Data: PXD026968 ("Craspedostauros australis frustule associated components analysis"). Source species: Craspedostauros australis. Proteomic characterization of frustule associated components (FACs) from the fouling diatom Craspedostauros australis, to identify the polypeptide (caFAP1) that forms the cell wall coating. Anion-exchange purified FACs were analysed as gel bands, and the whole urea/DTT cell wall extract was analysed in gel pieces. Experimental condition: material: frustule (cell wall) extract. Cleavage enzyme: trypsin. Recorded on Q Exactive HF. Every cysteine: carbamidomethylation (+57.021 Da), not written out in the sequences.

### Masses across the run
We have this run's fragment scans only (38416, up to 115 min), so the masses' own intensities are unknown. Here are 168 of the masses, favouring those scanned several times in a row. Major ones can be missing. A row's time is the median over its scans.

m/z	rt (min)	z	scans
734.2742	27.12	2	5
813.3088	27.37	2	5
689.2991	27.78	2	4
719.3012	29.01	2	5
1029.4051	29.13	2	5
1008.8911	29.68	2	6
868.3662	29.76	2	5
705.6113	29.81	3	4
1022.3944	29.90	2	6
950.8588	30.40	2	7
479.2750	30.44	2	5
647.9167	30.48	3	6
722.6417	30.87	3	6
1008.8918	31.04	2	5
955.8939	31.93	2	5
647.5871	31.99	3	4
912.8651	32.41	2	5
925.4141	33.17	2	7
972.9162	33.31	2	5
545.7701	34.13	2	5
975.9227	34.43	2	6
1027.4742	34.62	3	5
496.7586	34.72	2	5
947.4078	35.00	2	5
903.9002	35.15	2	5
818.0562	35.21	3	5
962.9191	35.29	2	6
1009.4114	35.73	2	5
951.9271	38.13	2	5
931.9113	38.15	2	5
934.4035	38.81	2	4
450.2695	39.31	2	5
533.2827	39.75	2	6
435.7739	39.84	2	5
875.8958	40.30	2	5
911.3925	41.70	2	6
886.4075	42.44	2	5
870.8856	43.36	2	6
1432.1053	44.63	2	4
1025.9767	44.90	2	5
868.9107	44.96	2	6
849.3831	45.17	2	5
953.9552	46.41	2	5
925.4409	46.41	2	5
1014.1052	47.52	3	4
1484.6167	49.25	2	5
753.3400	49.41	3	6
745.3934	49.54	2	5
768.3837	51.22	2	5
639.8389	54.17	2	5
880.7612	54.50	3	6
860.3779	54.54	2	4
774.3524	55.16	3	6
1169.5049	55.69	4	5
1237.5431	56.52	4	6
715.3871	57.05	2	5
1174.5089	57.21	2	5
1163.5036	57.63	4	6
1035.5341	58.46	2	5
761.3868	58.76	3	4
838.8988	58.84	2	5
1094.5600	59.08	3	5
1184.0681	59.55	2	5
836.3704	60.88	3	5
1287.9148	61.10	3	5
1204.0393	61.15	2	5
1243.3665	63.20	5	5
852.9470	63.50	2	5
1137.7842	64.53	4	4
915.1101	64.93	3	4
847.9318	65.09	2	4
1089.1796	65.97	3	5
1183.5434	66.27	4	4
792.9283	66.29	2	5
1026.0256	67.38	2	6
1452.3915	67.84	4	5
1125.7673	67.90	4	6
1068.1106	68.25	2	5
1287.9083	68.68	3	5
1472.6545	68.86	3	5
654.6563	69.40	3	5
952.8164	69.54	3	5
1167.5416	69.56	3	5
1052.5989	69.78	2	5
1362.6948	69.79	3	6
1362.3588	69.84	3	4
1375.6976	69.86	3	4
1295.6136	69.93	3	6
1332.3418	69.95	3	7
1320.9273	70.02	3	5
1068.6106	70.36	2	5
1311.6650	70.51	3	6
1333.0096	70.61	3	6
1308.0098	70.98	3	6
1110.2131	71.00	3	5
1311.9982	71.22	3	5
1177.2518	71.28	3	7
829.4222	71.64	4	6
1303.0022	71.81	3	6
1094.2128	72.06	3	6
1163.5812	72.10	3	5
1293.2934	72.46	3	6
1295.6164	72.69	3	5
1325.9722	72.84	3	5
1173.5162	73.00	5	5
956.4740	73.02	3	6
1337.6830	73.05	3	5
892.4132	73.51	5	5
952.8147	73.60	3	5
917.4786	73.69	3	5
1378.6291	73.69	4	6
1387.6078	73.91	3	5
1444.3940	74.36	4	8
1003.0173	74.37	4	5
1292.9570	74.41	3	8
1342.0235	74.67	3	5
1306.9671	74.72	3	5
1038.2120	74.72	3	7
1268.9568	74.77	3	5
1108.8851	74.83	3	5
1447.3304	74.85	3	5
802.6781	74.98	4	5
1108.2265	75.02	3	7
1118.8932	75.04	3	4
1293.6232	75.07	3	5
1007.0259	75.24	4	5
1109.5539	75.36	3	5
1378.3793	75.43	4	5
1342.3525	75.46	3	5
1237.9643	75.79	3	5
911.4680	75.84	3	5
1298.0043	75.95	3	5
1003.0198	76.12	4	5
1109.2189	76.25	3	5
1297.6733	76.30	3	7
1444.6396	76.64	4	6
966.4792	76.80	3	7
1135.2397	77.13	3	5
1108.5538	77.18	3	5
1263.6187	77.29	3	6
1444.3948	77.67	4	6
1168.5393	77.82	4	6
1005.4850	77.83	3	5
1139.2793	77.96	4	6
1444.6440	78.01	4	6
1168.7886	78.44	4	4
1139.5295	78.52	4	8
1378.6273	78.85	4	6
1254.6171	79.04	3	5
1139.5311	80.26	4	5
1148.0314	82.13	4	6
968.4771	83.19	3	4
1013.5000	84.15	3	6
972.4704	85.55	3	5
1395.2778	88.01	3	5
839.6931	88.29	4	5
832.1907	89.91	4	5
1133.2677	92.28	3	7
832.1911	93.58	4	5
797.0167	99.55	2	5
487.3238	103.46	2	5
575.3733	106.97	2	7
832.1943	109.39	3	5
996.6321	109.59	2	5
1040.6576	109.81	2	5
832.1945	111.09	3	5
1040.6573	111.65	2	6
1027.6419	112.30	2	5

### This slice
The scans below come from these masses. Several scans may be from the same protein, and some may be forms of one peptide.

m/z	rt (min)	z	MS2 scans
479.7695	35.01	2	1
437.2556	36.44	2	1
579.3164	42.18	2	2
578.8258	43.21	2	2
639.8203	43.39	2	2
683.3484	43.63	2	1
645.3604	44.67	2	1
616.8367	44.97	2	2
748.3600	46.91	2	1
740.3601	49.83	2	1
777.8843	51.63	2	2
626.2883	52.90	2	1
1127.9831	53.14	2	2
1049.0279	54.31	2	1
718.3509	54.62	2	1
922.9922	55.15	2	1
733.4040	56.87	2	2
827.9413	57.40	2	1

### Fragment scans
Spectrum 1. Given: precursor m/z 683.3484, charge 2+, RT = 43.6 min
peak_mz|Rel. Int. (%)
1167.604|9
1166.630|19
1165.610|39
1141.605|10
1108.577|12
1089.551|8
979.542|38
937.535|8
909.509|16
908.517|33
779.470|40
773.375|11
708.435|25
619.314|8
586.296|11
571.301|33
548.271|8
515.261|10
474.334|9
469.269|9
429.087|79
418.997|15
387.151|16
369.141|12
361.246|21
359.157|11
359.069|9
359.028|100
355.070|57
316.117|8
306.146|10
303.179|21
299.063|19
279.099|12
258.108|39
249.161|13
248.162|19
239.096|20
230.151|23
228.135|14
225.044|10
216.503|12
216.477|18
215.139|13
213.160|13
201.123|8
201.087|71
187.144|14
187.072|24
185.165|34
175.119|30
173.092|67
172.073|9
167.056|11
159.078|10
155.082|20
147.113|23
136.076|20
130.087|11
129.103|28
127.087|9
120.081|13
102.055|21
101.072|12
Candidate: AEGEAEAAYIITK
Reliability: 99%
Source protein: Prohibitin (CAUS1442_LOCUS6030, A0A7R9WSC8)
Assigned peaks:
  201.087 b2
  173.092 a2
  779.470 y7
  258.108 b3
  1165.610 y11
  979.542 y9
  908.517 y8
  129.103 y1-H2O
  708.435 y6
  147.113 y1
  230.151 y2-H2O
  102.055 immonium E
  361.246 y3
  136.076 immonium Y
  248.162 y2
  387.151 b4
  1108.577 y10
  369.141 b4-H2O
  359.157 a4
  130.087 y1-NH3
  306.146 internal AAY
  474.334 y4
  316.117 internal EGE

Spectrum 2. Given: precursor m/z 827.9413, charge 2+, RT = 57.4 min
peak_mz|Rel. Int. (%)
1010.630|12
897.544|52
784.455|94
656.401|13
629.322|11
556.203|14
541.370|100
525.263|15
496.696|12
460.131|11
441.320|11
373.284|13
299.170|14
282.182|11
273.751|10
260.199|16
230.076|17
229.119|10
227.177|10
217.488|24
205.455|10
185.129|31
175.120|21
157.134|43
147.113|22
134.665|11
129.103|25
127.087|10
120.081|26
Candidate: ALNDDDLLGADPALLK via the M+1 peak
Reliability: 99%
Source protein: Uncharacterized protein (CAUS1442_LOCUS7489, A0A7R9WWA4)
Assigned peaks:
  541.370 y5
  784.455 y8
  897.544 y9
  157.134 a2
  185.129 b2
  129.103 y1-H2O
  147.113 y1
  230.076 internal ND
  260.199 y2
  299.170 b3
  373.284 y3
  656.401 y6
  1010.630 y10
  460.131 internal NDDD
  282.182 internal PAL
  229.119 internal DL
  227.177 internal LL

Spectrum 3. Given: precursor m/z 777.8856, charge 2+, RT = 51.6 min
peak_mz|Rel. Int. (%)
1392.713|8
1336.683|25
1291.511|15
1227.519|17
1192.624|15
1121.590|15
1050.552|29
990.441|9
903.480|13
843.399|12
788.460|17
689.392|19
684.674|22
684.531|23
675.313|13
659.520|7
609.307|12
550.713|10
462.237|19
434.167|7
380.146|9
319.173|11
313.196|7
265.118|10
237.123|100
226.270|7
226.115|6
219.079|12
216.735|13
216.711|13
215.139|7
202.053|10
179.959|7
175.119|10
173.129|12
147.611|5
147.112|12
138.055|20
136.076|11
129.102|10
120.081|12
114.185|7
Candidate: AM(+15.99)GSAAFDVGTVLGSR
Reliability: 99%
Source protein: C2 domain-containing protein (CAUS1442_LOCUS6954, A0A7R9ZNI9)
Assigned peaks:
  1050.552 y10
  1336.683 y14
  689.392 y7
  788.460 y8
  1121.590 y11
  1192.624 y12
  903.480 y9
  120.081 immonium F
  219.079 b2
  319.173 y3
  175.119 y1
  434.167 b5

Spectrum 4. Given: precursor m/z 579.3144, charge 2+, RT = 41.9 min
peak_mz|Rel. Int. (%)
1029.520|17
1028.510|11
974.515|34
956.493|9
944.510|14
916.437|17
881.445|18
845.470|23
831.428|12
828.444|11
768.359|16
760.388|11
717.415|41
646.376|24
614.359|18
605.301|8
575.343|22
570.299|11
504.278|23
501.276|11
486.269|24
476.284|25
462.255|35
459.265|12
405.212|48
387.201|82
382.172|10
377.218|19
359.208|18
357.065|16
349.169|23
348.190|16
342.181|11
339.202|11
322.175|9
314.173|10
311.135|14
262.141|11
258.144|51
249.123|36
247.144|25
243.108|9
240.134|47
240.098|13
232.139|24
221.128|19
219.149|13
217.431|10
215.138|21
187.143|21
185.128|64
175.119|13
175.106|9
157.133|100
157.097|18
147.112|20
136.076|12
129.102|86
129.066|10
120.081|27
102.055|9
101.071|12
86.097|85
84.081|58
Candidate: KLNVELNN(+0.98)GR
Reliability: 30%
Lower-ranked matches: KLN(+0.98)VELNNGR (prob. 10%)
The doubt is over which residue is modified.
Source protein: Uncharacterized protein (CAUS1442_LOCUS7936, A0A7R9WUI2), if the peptide is right
Assigned peaks under the best match:
  86.097 immonium L/I
  84.081 immonium K-NH3
  232.139 y2
  1029.520 y9
  916.437 y8
  175.119 y1
  339.202 b3-NH3
  102.055 immonium E

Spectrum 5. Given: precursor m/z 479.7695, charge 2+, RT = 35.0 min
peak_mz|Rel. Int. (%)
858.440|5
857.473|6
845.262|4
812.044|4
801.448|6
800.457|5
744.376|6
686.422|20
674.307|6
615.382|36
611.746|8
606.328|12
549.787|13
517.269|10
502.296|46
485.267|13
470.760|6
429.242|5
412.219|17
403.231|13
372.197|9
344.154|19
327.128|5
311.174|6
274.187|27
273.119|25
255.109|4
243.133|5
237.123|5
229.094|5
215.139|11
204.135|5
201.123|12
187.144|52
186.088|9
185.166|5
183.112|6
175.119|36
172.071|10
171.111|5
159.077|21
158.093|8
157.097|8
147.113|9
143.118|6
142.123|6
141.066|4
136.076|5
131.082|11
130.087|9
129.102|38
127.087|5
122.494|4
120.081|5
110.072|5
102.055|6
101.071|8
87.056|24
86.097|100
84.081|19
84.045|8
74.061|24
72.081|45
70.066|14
Candidate: TGNAIVEVR
Reliability: 99%
Source protein: Prohibitin (CAUS1442_LOCUS6030, A0A7R9WSC8)
Assigned peaks:
  86.097 immonium L/I
  502.296 y4
  72.081 immonium V
  175.119 y1
  615.382 y5
  274.187 y2
  273.119 b3
  74.061 a1
  87.056 immonium N
  159.077 b2
  686.422 y6
  344.154 b4
  485.267 y4-NH3
  403.231 y3
  131.082 a2
  172.071 internal GN
  186.088 internal NA
  84.045 immonium E-H2O
  158.093 y1-NH3
  470.760 prec-H2O 2+
  857.473 y8
  102.055 immonium E
  800.457 y7
  327.128 b4-NH3
  429.242 y8 2+
  255.109 b3-H2O
  141.066 b2-H2O

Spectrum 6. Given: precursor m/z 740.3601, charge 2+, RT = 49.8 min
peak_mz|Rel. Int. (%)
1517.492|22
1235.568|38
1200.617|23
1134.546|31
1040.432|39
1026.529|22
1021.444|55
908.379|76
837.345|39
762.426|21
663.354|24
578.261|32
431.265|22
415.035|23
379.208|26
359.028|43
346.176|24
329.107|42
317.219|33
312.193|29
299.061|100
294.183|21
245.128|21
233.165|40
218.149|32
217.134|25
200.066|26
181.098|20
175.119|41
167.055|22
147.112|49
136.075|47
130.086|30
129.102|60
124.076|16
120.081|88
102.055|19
Candidate: FPTLLASGDDMQGK
Reliability: 99%
Source protein: Ribosomal protein (CAUS1442_LOCUS6801, A0A7R9WU52)
Assigned peaks:
  120.081 immonium F
  908.379 y9
  129.102 y1-H2O
  147.112 y1
  837.345 y8
  578.261 y5
  1134.546 y11
  130.086 y1-NH3
  312.193 internal PTL
  217.134 a2
  346.176 b3
  294.183 internal PTL-H2O
  245.128 b2

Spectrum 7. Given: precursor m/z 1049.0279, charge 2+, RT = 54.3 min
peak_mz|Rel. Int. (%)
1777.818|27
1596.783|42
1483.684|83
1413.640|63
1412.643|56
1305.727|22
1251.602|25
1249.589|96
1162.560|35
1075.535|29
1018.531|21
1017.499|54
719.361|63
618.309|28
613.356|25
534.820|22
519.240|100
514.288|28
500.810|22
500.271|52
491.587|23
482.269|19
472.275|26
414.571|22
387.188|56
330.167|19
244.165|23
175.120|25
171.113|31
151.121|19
Candidate: AVTDILAYSSGEAVTVGGEEK via the M+1 peak
Reliability: 99%
Source protein: Ribosomal protein (CAUS1442_LOCUS6801, A0A7R9WU52)
Assigned peaks:
  519.240 y5
  1249.589 y13
  1483.684 y15
  1413.640 y14 iso1
  719.361 y7
  387.188 b4
  1412.643 y14
  500.271 b5
  1596.783 y16
  1162.560 y12
  171.113 b2
  1075.535 y11
  618.309 y6
  472.275 a5
  613.356 b6
  244.165 a3
  482.269 b5-H2O
  330.167 internal TDI

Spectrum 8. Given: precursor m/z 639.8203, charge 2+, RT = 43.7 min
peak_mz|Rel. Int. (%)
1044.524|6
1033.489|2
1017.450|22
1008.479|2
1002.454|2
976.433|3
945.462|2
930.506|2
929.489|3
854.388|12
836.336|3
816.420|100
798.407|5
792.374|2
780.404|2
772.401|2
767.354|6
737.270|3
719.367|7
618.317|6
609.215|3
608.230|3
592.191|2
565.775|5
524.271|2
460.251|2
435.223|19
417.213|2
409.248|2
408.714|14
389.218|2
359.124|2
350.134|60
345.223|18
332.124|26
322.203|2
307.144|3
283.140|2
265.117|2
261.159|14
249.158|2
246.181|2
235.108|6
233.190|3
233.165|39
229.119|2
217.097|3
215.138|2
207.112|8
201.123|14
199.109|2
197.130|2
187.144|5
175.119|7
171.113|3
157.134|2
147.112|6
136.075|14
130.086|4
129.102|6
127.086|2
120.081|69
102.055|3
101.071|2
Candidate: FSDIPTGTDGIR
Reliability: 99%
Source protein: Uncharacterized protein (CAUS1442_LOCUS7936, A0A7R9WUI2)
Assigned peaks:
  816.420 y8
  120.081 immonium F
  350.134 b3
  332.124 b3-H2O
  345.223 y3
  201.123 internal DI-CO
  408.714 y8 2+
  207.112 a2
  719.367 y7
  175.119 y1
  235.108 b2
  1044.524 y10
  618.317 y6
  798.407 y8-H2O
  171.113 internal GI
  217.097 b2-H2O
  229.119 internal DI
  460.251 y4
  199.109 internal PT

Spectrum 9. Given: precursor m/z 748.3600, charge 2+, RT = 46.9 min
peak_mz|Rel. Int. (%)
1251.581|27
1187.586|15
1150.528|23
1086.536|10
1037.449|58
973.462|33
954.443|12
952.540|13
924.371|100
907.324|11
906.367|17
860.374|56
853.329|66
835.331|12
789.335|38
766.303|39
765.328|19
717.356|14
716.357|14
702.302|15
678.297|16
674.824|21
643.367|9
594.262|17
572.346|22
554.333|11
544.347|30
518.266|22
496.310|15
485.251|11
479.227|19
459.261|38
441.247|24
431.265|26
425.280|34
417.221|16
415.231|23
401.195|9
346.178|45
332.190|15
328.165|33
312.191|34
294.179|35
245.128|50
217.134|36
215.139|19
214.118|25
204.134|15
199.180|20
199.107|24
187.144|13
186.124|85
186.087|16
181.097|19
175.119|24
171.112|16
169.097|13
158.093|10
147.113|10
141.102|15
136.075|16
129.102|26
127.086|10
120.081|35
Against scan 6, this peptide measures about 16.00 Da heavier. Recurring here: that scan's b2, b3 and y1. Moved by the same mass: that scan's y5 to 594.262, y8 to 853.329, y9 to 924.371, y11 to 1150.528.
Candidate: FPTLLASGDDM(+15.99)QGK
Reliability: 99%
Source protein: Ribosomal protein (CAUS1442_LOCUS6801, A0A7R9WU52)
Assigned peaks:
  924.371 y9
  186.124 y2-H2O
  853.329 y8
  1037.449 y10
  860.374 y9-CH4SO
  245.128 b2
  346.178 b3
  766.303 y7
  789.335 y8-CH4SO
  459.261 b4
  217.134 a2
  294.179 internal PTL-H2O
  120.081 immonium F
  312.191 internal PTL
  328.165 b3-H2O
  973.462 y10-CH4SO
  544.347 a5
  1251.581 y12
  129.102 y1-H2O
  431.265 a4
  441.247 b4-H2O
  199.107 internal PT
  415.231 y4-CH4SO
  1150.528 y11
  572.346 b5
  674.824 y13 2+
  181.097 internal PT-H2O
  215.139 internal TL
  479.227 y4
  906.367 y9-H2O
  594.262 y5
  171.112 internal PT-CO
  186.087 internal QG
  496.310 internal PTLLA
  1187.586 y12-CH4SO
  204.134 y2
  332.190 y3
  702.302 y7-CH4SO
  716.357 prec-CH4SO 2+
  187.144 internal TL-CO
  835.331 y8-H2O
  554.333 b5-H2O
  147.113 y1
  1086.536 y11-CH4SO
  158.093 internal QG-CO

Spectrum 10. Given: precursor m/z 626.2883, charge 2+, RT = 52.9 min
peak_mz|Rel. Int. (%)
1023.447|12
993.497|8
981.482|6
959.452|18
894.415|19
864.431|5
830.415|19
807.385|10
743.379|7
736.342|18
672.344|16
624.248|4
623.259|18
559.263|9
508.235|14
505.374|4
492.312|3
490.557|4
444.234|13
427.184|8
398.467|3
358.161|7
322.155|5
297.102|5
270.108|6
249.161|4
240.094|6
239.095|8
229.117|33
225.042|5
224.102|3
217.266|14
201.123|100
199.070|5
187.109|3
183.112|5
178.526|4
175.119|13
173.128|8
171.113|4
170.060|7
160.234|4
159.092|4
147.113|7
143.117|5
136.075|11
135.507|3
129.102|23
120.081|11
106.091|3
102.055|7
Candidate: DIESALDWM(+15.99)R
Reliability: 99%
Source protein: Uncharacterized protein (CAUS1442_LOCUS1238, A0A7R9WMT2)
Assigned peaks:
  201.123 a2
  229.117 b2
  830.415 y7-CH4SO
  894.415 y7
  623.259 y4
  736.342 y5
  672.344 y5-CH4SO
  508.235 y3
  175.119 y1
  444.234 y3-CH4SO
  1023.447 y8
  807.385 y6
  559.263 y4-CH4SO
  427.184 b4-H2O
  358.161 b3
  743.379 y6-CH4SO
  102.055 immonium E
  322.155 y2
  159.092 immonium W

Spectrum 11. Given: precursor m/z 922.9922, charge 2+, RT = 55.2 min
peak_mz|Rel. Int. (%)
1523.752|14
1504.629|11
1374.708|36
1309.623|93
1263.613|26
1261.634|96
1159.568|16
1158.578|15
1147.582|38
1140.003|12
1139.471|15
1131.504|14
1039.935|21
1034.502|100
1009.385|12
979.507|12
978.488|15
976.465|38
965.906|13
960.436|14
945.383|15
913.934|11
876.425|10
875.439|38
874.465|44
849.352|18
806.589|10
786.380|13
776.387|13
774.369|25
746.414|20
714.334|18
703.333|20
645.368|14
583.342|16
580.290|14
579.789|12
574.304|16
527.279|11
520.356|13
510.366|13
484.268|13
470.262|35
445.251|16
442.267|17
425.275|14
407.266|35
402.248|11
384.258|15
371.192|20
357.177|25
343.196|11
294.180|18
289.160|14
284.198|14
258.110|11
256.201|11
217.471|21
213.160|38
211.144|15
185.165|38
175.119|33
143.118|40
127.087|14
Candidate: VAADLINLCGATATALNR via the M+1 peak
Reliability: 99%
Source protein: Uncharacterized protein (CAUS1442_LOCUS7489, A0A7R9WWA4)
Assigned peaks:
  1034.502 y10
  1261.634 y12
  874.465 y9
  143.118 a2
  1147.582 y11
  1374.708 y13
  470.262 b5
  175.119 y1
  357.177 b4
  746.414 y7
  371.192 internal AADL
  442.267 a5
  574.304 y11 2+
  583.342 b6
  645.368 y6
  289.160 y2
  258.110 internal AAD
  402.248 y3

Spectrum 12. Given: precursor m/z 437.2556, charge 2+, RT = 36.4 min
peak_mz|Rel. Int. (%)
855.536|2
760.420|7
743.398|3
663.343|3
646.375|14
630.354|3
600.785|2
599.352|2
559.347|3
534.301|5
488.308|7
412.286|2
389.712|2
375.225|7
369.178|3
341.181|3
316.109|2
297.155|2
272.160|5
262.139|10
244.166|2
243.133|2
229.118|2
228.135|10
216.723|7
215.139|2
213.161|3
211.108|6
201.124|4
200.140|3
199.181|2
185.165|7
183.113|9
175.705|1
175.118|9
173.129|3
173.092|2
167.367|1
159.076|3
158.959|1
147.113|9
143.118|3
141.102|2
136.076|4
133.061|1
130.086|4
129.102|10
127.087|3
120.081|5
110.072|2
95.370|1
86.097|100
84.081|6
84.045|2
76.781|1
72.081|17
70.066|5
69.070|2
Candidate: LNSALLDK
Reliability: 99%
Source protein: Ribosomal protein (CAUS1442_LOCUS6801, A0A7R9WU52)
Assigned peaks:
  86.097 immonium L/I
  646.375 y6
  262.139 y2
  228.135 b2
  129.102 y1-H2O
  147.113 y1
  760.420 y7
  375.225 y3
  488.308 y4
  84.081 immonium K-NH3
  211.108 b2-NH3
  272.160 internal SAL
  130.086 y1-NH3
  201.124 internal LD-CO
  200.140 a2
  369.178 b4-NH3
  159.076 internal SA
  743.398 y7-NH3
  559.347 y5
  297.155 b3-H2O
  229.118 internal LD

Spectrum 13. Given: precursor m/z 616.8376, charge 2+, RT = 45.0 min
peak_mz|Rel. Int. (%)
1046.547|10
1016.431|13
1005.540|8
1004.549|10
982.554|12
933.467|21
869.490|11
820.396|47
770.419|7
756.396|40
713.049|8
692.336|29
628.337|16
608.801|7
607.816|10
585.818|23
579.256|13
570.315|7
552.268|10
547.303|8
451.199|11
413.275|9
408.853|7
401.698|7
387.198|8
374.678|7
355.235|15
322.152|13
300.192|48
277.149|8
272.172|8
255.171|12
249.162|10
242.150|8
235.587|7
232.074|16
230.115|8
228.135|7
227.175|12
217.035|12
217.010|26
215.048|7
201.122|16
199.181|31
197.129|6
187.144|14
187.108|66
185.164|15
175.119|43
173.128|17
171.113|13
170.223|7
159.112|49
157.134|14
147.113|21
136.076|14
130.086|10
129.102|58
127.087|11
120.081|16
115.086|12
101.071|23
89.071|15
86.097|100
Candidate: SVLIQLQEM(+15.99)R
Reliability: 99%
Source protein: 40S ribosomal protein S19 (CAUS1442_LOCUS1920, A0A7R9ZK75)
Assigned peaks:
  86.097 immonium L/I
  187.108 b2
  159.112 a2
  300.192 b3
  820.396 y6
  175.119 y1
  756.396 y6-CH4SO
  199.181 internal LI-CO
  692.336 y5
  101.071 immonium Q
  933.467 y7
  628.337 y5-CH4SO
  355.235 internal LIQ
  322.152 y2
  579.256 y4
  227.175 internal LI
  451.199 y3
  1046.547 y8
  413.275 b4
  387.198 y3-CH4SO
  242.150 internal IQ
  401.698 y6-H2O 2+

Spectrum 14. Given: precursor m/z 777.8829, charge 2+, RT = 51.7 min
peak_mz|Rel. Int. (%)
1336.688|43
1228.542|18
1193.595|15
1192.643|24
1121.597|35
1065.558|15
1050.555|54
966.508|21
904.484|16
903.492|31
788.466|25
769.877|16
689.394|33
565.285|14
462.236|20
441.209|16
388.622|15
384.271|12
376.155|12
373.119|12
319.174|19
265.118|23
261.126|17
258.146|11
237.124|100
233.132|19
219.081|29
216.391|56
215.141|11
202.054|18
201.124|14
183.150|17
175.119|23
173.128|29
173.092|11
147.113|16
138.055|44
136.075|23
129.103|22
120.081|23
Same precursor as scan 3 and at about the same time. Recurring here: scan 3's y3, y7, y8, y9, y10, y11, y12 and y14.
Candidate: AM(+15.99)GSAAFDVGTVLGSR
Reliability: 99%
Source protein: C2 domain-containing protein (CAUS1442_LOCUS6954, A0A7R9ZNI9)
Assigned peaks:
  1050.555 y10
  1336.688 y14
  1121.597 y11
  689.394 y7
  903.492 y9
  219.081 b2
  788.466 y8
  1192.643 y12
  120.081 immonium F
  175.119 y1
  319.174 y3
  441.209 b6-CH4SO
  258.146 internal VGT

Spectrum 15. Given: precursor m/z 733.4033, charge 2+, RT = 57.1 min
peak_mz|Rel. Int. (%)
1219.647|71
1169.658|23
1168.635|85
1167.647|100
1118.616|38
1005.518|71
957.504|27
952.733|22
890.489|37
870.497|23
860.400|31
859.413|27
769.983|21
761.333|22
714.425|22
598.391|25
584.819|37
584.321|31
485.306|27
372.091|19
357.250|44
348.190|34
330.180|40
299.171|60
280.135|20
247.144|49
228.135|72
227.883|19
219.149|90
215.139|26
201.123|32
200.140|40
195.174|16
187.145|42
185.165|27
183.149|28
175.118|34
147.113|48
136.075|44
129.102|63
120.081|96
Candidate: VFTIDYELGAPIK
Reliability: 99%
Source protein: C2 domain-containing protein (CAUS1442_LOCUS6954, A0A7R9ZNI9)
Assigned peaks:
  120.081 immonium F
  219.149 a2
  1005.518 y9
  1219.647 y11
  129.102 y1-H2O
  247.144 b2
  147.113 y1
  136.075 immonium Y
  357.250 y3
  187.145 internal TI-CO
  330.180 b3-H2O
  1118.616 y10
  890.489 y8
  348.190 b3
  485.306 y5
  215.139 internal TI
  598.391 y6

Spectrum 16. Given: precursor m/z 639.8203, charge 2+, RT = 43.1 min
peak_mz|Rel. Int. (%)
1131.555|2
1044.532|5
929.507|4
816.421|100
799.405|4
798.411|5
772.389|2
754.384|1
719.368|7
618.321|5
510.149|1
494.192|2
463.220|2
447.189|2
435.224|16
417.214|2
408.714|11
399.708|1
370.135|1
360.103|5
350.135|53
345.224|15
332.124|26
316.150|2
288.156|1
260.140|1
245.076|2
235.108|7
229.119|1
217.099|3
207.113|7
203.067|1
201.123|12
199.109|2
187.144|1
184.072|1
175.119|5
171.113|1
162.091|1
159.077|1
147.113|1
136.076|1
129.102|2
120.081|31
Same precursor as scan 8. Shared peaks include that scan's b3, y1, y3, y6, y7, y8, y8 2+ and y10.
Candidate: FSDIPTGTDGIR
Reliability: 99%
Source protein: Uncharacterized protein (CAUS1442_LOCUS7936, A0A7R9WUI2)
Assigned peaks:
  816.421 y8
  350.135 b3
  120.081 immonium F
  332.124 b3-H2O
  435.224 a4
  345.224 y3
  201.123 internal DI-CO
  408.714 y8 2+
  207.113 a2
  235.108 b2
  719.368 y7
  618.321 y6
  1044.532 y10
  798.411 y8-H2O
  175.119 y1
  929.507 y9
  217.099 b2-H2O
  199.109 internal PT
  463.220 b4
  1131.555 y11
  316.150 internal SDI
  229.119 internal DI
  203.067 internal SD
  159.077 internal TG
  171.113 internal GI
  399.708 y8-H2O 2+

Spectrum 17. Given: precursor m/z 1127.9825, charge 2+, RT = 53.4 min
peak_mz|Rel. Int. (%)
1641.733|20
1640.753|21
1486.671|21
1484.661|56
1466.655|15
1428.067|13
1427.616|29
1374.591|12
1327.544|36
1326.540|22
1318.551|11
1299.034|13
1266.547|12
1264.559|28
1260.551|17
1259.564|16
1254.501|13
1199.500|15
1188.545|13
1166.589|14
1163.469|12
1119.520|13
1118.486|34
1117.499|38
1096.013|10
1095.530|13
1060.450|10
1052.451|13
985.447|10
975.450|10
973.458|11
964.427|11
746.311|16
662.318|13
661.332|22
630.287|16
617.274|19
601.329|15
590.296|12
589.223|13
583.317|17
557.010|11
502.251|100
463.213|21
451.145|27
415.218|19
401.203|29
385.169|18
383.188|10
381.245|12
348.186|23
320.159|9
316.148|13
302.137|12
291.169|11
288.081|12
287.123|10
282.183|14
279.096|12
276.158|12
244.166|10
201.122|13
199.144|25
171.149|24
Candidate: YDGDYGVGYFGSNIEDPEEK via the M+1 peak
Reliability: 99%
Source protein: Uncharacterized protein (CAUS1442_LOCUS7936, A0A7R9WUI2)
Assigned peaks:
  502.251 y4
  1484.661 y13
  1117.499 y10
  1118.486 prec-H2O 2+
  1427.616 y12
  1264.559 y11
  451.145 b4
  1640.753 y15
  617.274 y5
  746.311 y6
  1466.655 y13-H2O
  288.081 internal DGD
  279.096 b2
  276.158 y2
  973.458 y8
  320.159 internal YGV

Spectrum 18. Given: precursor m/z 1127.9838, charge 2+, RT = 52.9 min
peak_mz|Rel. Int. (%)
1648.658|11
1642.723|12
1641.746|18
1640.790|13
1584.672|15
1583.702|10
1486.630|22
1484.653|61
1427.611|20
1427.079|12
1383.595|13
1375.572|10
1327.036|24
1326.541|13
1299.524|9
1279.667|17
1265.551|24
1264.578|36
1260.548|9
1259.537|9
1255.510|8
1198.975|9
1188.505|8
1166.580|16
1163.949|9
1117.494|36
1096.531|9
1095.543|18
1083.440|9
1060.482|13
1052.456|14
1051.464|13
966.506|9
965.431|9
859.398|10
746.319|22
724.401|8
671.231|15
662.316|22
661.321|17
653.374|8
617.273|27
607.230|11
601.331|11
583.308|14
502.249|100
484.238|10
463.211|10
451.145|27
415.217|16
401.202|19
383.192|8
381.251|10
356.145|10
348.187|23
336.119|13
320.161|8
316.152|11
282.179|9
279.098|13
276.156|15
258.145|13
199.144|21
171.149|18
Candidate: YDGDYGVGYFGSNIEDPEEK via the M+1 peak
Reliability: 99%
Source protein: Uncharacterized protein (CAUS1442_LOCUS7936, A0A7R9WUI2)
Assigned peaks:
  502.249 y4
  1484.653 y13
  1264.578 y11
  1117.494 y10
  451.145 b4
  617.273 y5
  746.319 y6
  1427.611 y12
  276.156 y2
  671.231 b6
  279.098 b2
  1060.482 y9
  258.145 y2-H2O
  336.119 b3
  356.145 internal PEE
  859.398 y7
  1583.702 y14
  484.238 y4-H2O
  320.161 internal YGV

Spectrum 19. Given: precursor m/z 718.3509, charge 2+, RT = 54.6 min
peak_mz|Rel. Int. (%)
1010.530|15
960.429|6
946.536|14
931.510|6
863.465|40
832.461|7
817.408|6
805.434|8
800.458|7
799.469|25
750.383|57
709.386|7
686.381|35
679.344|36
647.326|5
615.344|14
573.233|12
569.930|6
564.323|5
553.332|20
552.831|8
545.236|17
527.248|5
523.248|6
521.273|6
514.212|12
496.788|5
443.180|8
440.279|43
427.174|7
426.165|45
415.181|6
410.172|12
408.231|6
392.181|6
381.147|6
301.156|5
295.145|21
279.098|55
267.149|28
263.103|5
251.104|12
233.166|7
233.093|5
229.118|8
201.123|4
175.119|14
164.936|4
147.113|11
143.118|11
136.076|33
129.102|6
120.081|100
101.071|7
Candidate: YDFFIASANM(+15.99)IK
Reliability: 99%
Source protein: Ribosomal protein (CAUS1442_LOCUS6801, A0A7R9WU52)
Assigned peaks:
  120.081 immonium F
  750.383 y7
  279.098 b2
  426.165 b3
  863.465 y8
  679.344 y6
  686.381 y7-CH4SO
  136.076 immonium Y
  267.149 internal FF-CO
  799.469 y8-CH4SO
  295.145 internal FF
  545.236 a4
  1010.530 y9
  615.344 y6-CH4SO
  946.536 y9-CH4SO
  251.104 a2
  410.172 internal DFF
  573.233 b4
  147.113 y1
  521.273 y4
  408.231 internal FFI
  129.102 y1-H2O
  263.103 internal DF

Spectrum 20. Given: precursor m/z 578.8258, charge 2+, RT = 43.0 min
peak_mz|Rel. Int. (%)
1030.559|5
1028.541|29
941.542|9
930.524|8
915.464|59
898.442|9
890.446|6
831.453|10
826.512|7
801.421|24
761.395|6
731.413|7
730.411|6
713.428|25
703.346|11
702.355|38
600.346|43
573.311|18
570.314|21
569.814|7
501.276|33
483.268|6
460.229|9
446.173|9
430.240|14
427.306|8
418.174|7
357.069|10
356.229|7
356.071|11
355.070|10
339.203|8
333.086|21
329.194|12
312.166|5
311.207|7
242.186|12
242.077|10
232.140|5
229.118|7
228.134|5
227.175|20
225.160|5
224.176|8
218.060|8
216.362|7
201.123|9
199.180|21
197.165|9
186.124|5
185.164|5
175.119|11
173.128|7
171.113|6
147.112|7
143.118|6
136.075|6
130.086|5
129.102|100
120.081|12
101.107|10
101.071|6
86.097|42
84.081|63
Candidate: KLNVELNNGR
Reliability: 99%
Source protein: Uncharacterized protein (CAUS1442_LOCUS7936, A0A7R9WUI2)
Assigned peaks:
  84.081 immonium K-NH3
  915.464 y8
  86.097 immonium L/I
  702.355 y6
  1028.541 y9
  801.421 y7
  570.314 prec-NH3 2+
  573.311 y5
  242.186 b2
  175.119 y1
  101.107 a1
  460.229 y4
  898.442 y8-NH3
  339.203 b3-NH3
  224.176 b2-H2O
  356.229 b3
  569.814 prec-H2O 2+
  225.160 b2-NH3
  232.140 y2

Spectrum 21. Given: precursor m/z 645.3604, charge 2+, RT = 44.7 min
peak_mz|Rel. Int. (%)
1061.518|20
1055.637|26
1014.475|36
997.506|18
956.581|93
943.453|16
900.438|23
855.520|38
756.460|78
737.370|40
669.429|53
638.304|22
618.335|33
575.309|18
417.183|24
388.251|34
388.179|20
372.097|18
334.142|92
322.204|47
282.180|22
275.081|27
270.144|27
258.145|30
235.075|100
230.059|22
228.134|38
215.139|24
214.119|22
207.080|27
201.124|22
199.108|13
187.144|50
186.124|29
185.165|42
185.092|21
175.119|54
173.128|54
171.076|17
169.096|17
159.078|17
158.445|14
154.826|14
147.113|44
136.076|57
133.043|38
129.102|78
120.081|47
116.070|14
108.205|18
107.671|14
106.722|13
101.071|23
Candidate: M(+15.99)SVTVSPALLQK
Reliability: 99%
Source protein: Uncharacterized protein (CAUS1442_LOCUS7489, A0A7R9WWA4)
Assigned peaks:
  235.075 b2
  956.581 y9
  334.142 b3
  129.102 y1-H2O
  756.460 y7
  669.429 y6
  147.113 y1
  855.520 y8
  388.251 y3
  258.145 y2-NH3
  270.144 b3-CH4SO
  207.080 a2
  1055.637 y10
  417.183 b4-H2O
  101.071 immonium Q
  282.180 internal PAL
  171.076 b2-CH4SO

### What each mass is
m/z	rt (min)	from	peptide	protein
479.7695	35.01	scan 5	TGNAIVEVR	Prohibitin (A0A7R9WSC8)
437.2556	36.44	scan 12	LNSALLDK	Ribosomal protein (A0A7R9WU52)
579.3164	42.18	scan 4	KLNVELNN(+0.98)GR (only a guess)	Uncharacterized protein (A0A7R9WUI2), if the peptide is right
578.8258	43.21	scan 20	KLNVELNNGR	Uncharacterized protein (A0A7R9WUI2)
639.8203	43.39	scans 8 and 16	FSDIPTGTDGIR	Uncharacterized protein (A0A7R9WUI2)
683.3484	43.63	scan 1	AEGEAEAAYIITK	Prohibitin (A0A7R9WSC8)
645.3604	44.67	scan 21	M(+15.99)SVTVSPALLQK	Uncharacterized protein (A0A7R9WWA4)
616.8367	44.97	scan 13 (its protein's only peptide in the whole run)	SVLIQLQEM(+15.99)R	40S ribosomal protein S19 (A0A7R9ZK75) (rests on one peptide)
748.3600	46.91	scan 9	FPTLLASGDDM(+15.99)QGK	Ribosomal protein (A0A7R9WU52)
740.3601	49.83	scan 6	FPTLLASGDDMQGK	Ribosomal protein (A0A7R9WU52)
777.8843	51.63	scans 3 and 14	AM(+15.99)GSAAFDVGTVLGSR	C2 domain-containing protein (A0A7R9ZNI9)
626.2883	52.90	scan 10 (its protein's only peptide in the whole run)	DIESALDWM(+15.99)R	Uncharacterized protein (A0A7R9WMT2) (rests on one peptide)
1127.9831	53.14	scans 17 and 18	YDGDYGVGYFGSNIEDPEEK via the M+1 peak	Uncharacterized protein (A0A7R9WUI2)
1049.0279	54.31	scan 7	AVTDILAYSSGEAVTVGGEEK via the M+1 peak	Ribosomal protein (A0A7R9WU52)
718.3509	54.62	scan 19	YDFFIASANM(+15.99)IK	Ribosomal protein (A0A7R9WU52)
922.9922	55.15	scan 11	VAADLINLCGATATALNR via the M+1 peak	Uncharacterized protein (A0A7R9WWA4)
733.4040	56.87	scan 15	VFTIDYELGAPIK	C2 domain-containing protein (A0A7R9ZNI9)
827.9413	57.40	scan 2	ALNDDDLLGADPALLK via the M+1 peak	Uncharacterized protein (A0A7R9WWA4)

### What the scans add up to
- Scans 1 and 5: 2 peptides of Prohibitin (CAUS1442_LOCUS6030, A0A7R9WSC8). These scans cover residues 119-131 and 136-144 of its 190 residues.
- Scans 2, 11 and 21: 3 peptides of Uncharacterized protein (CAUS1442_LOCUS7489, A0A7R9WWA4). These scans cover residues 48-81 and 117-128 of its 227 residues.
- Scans 3, 14 and 15: 2 peptides of C2 domain-containing protein (CAUS1442_LOCUS6954, A0A7R9ZNI9). These scans cover residues 30-42 and 58-73 of its 561 residues.
- Scans 6, 7, 9, 12 and 19: 4 peptides of Ribosomal protein (CAUS1442_LOCUS6801, A0A7R9WU52). These scans cover residues 4-32, 118-129 and 145-158 of its 229 residues.
- Scans 8, 16, 17, 18 and 20: 3 peptides of Uncharacterized protein (CAUS1442_LOCUS7936, A0A7R9WUI2). These scans cover residues 38-49, 76-95 and 98-107 of its 146 residues. Scan 4 may belong here too.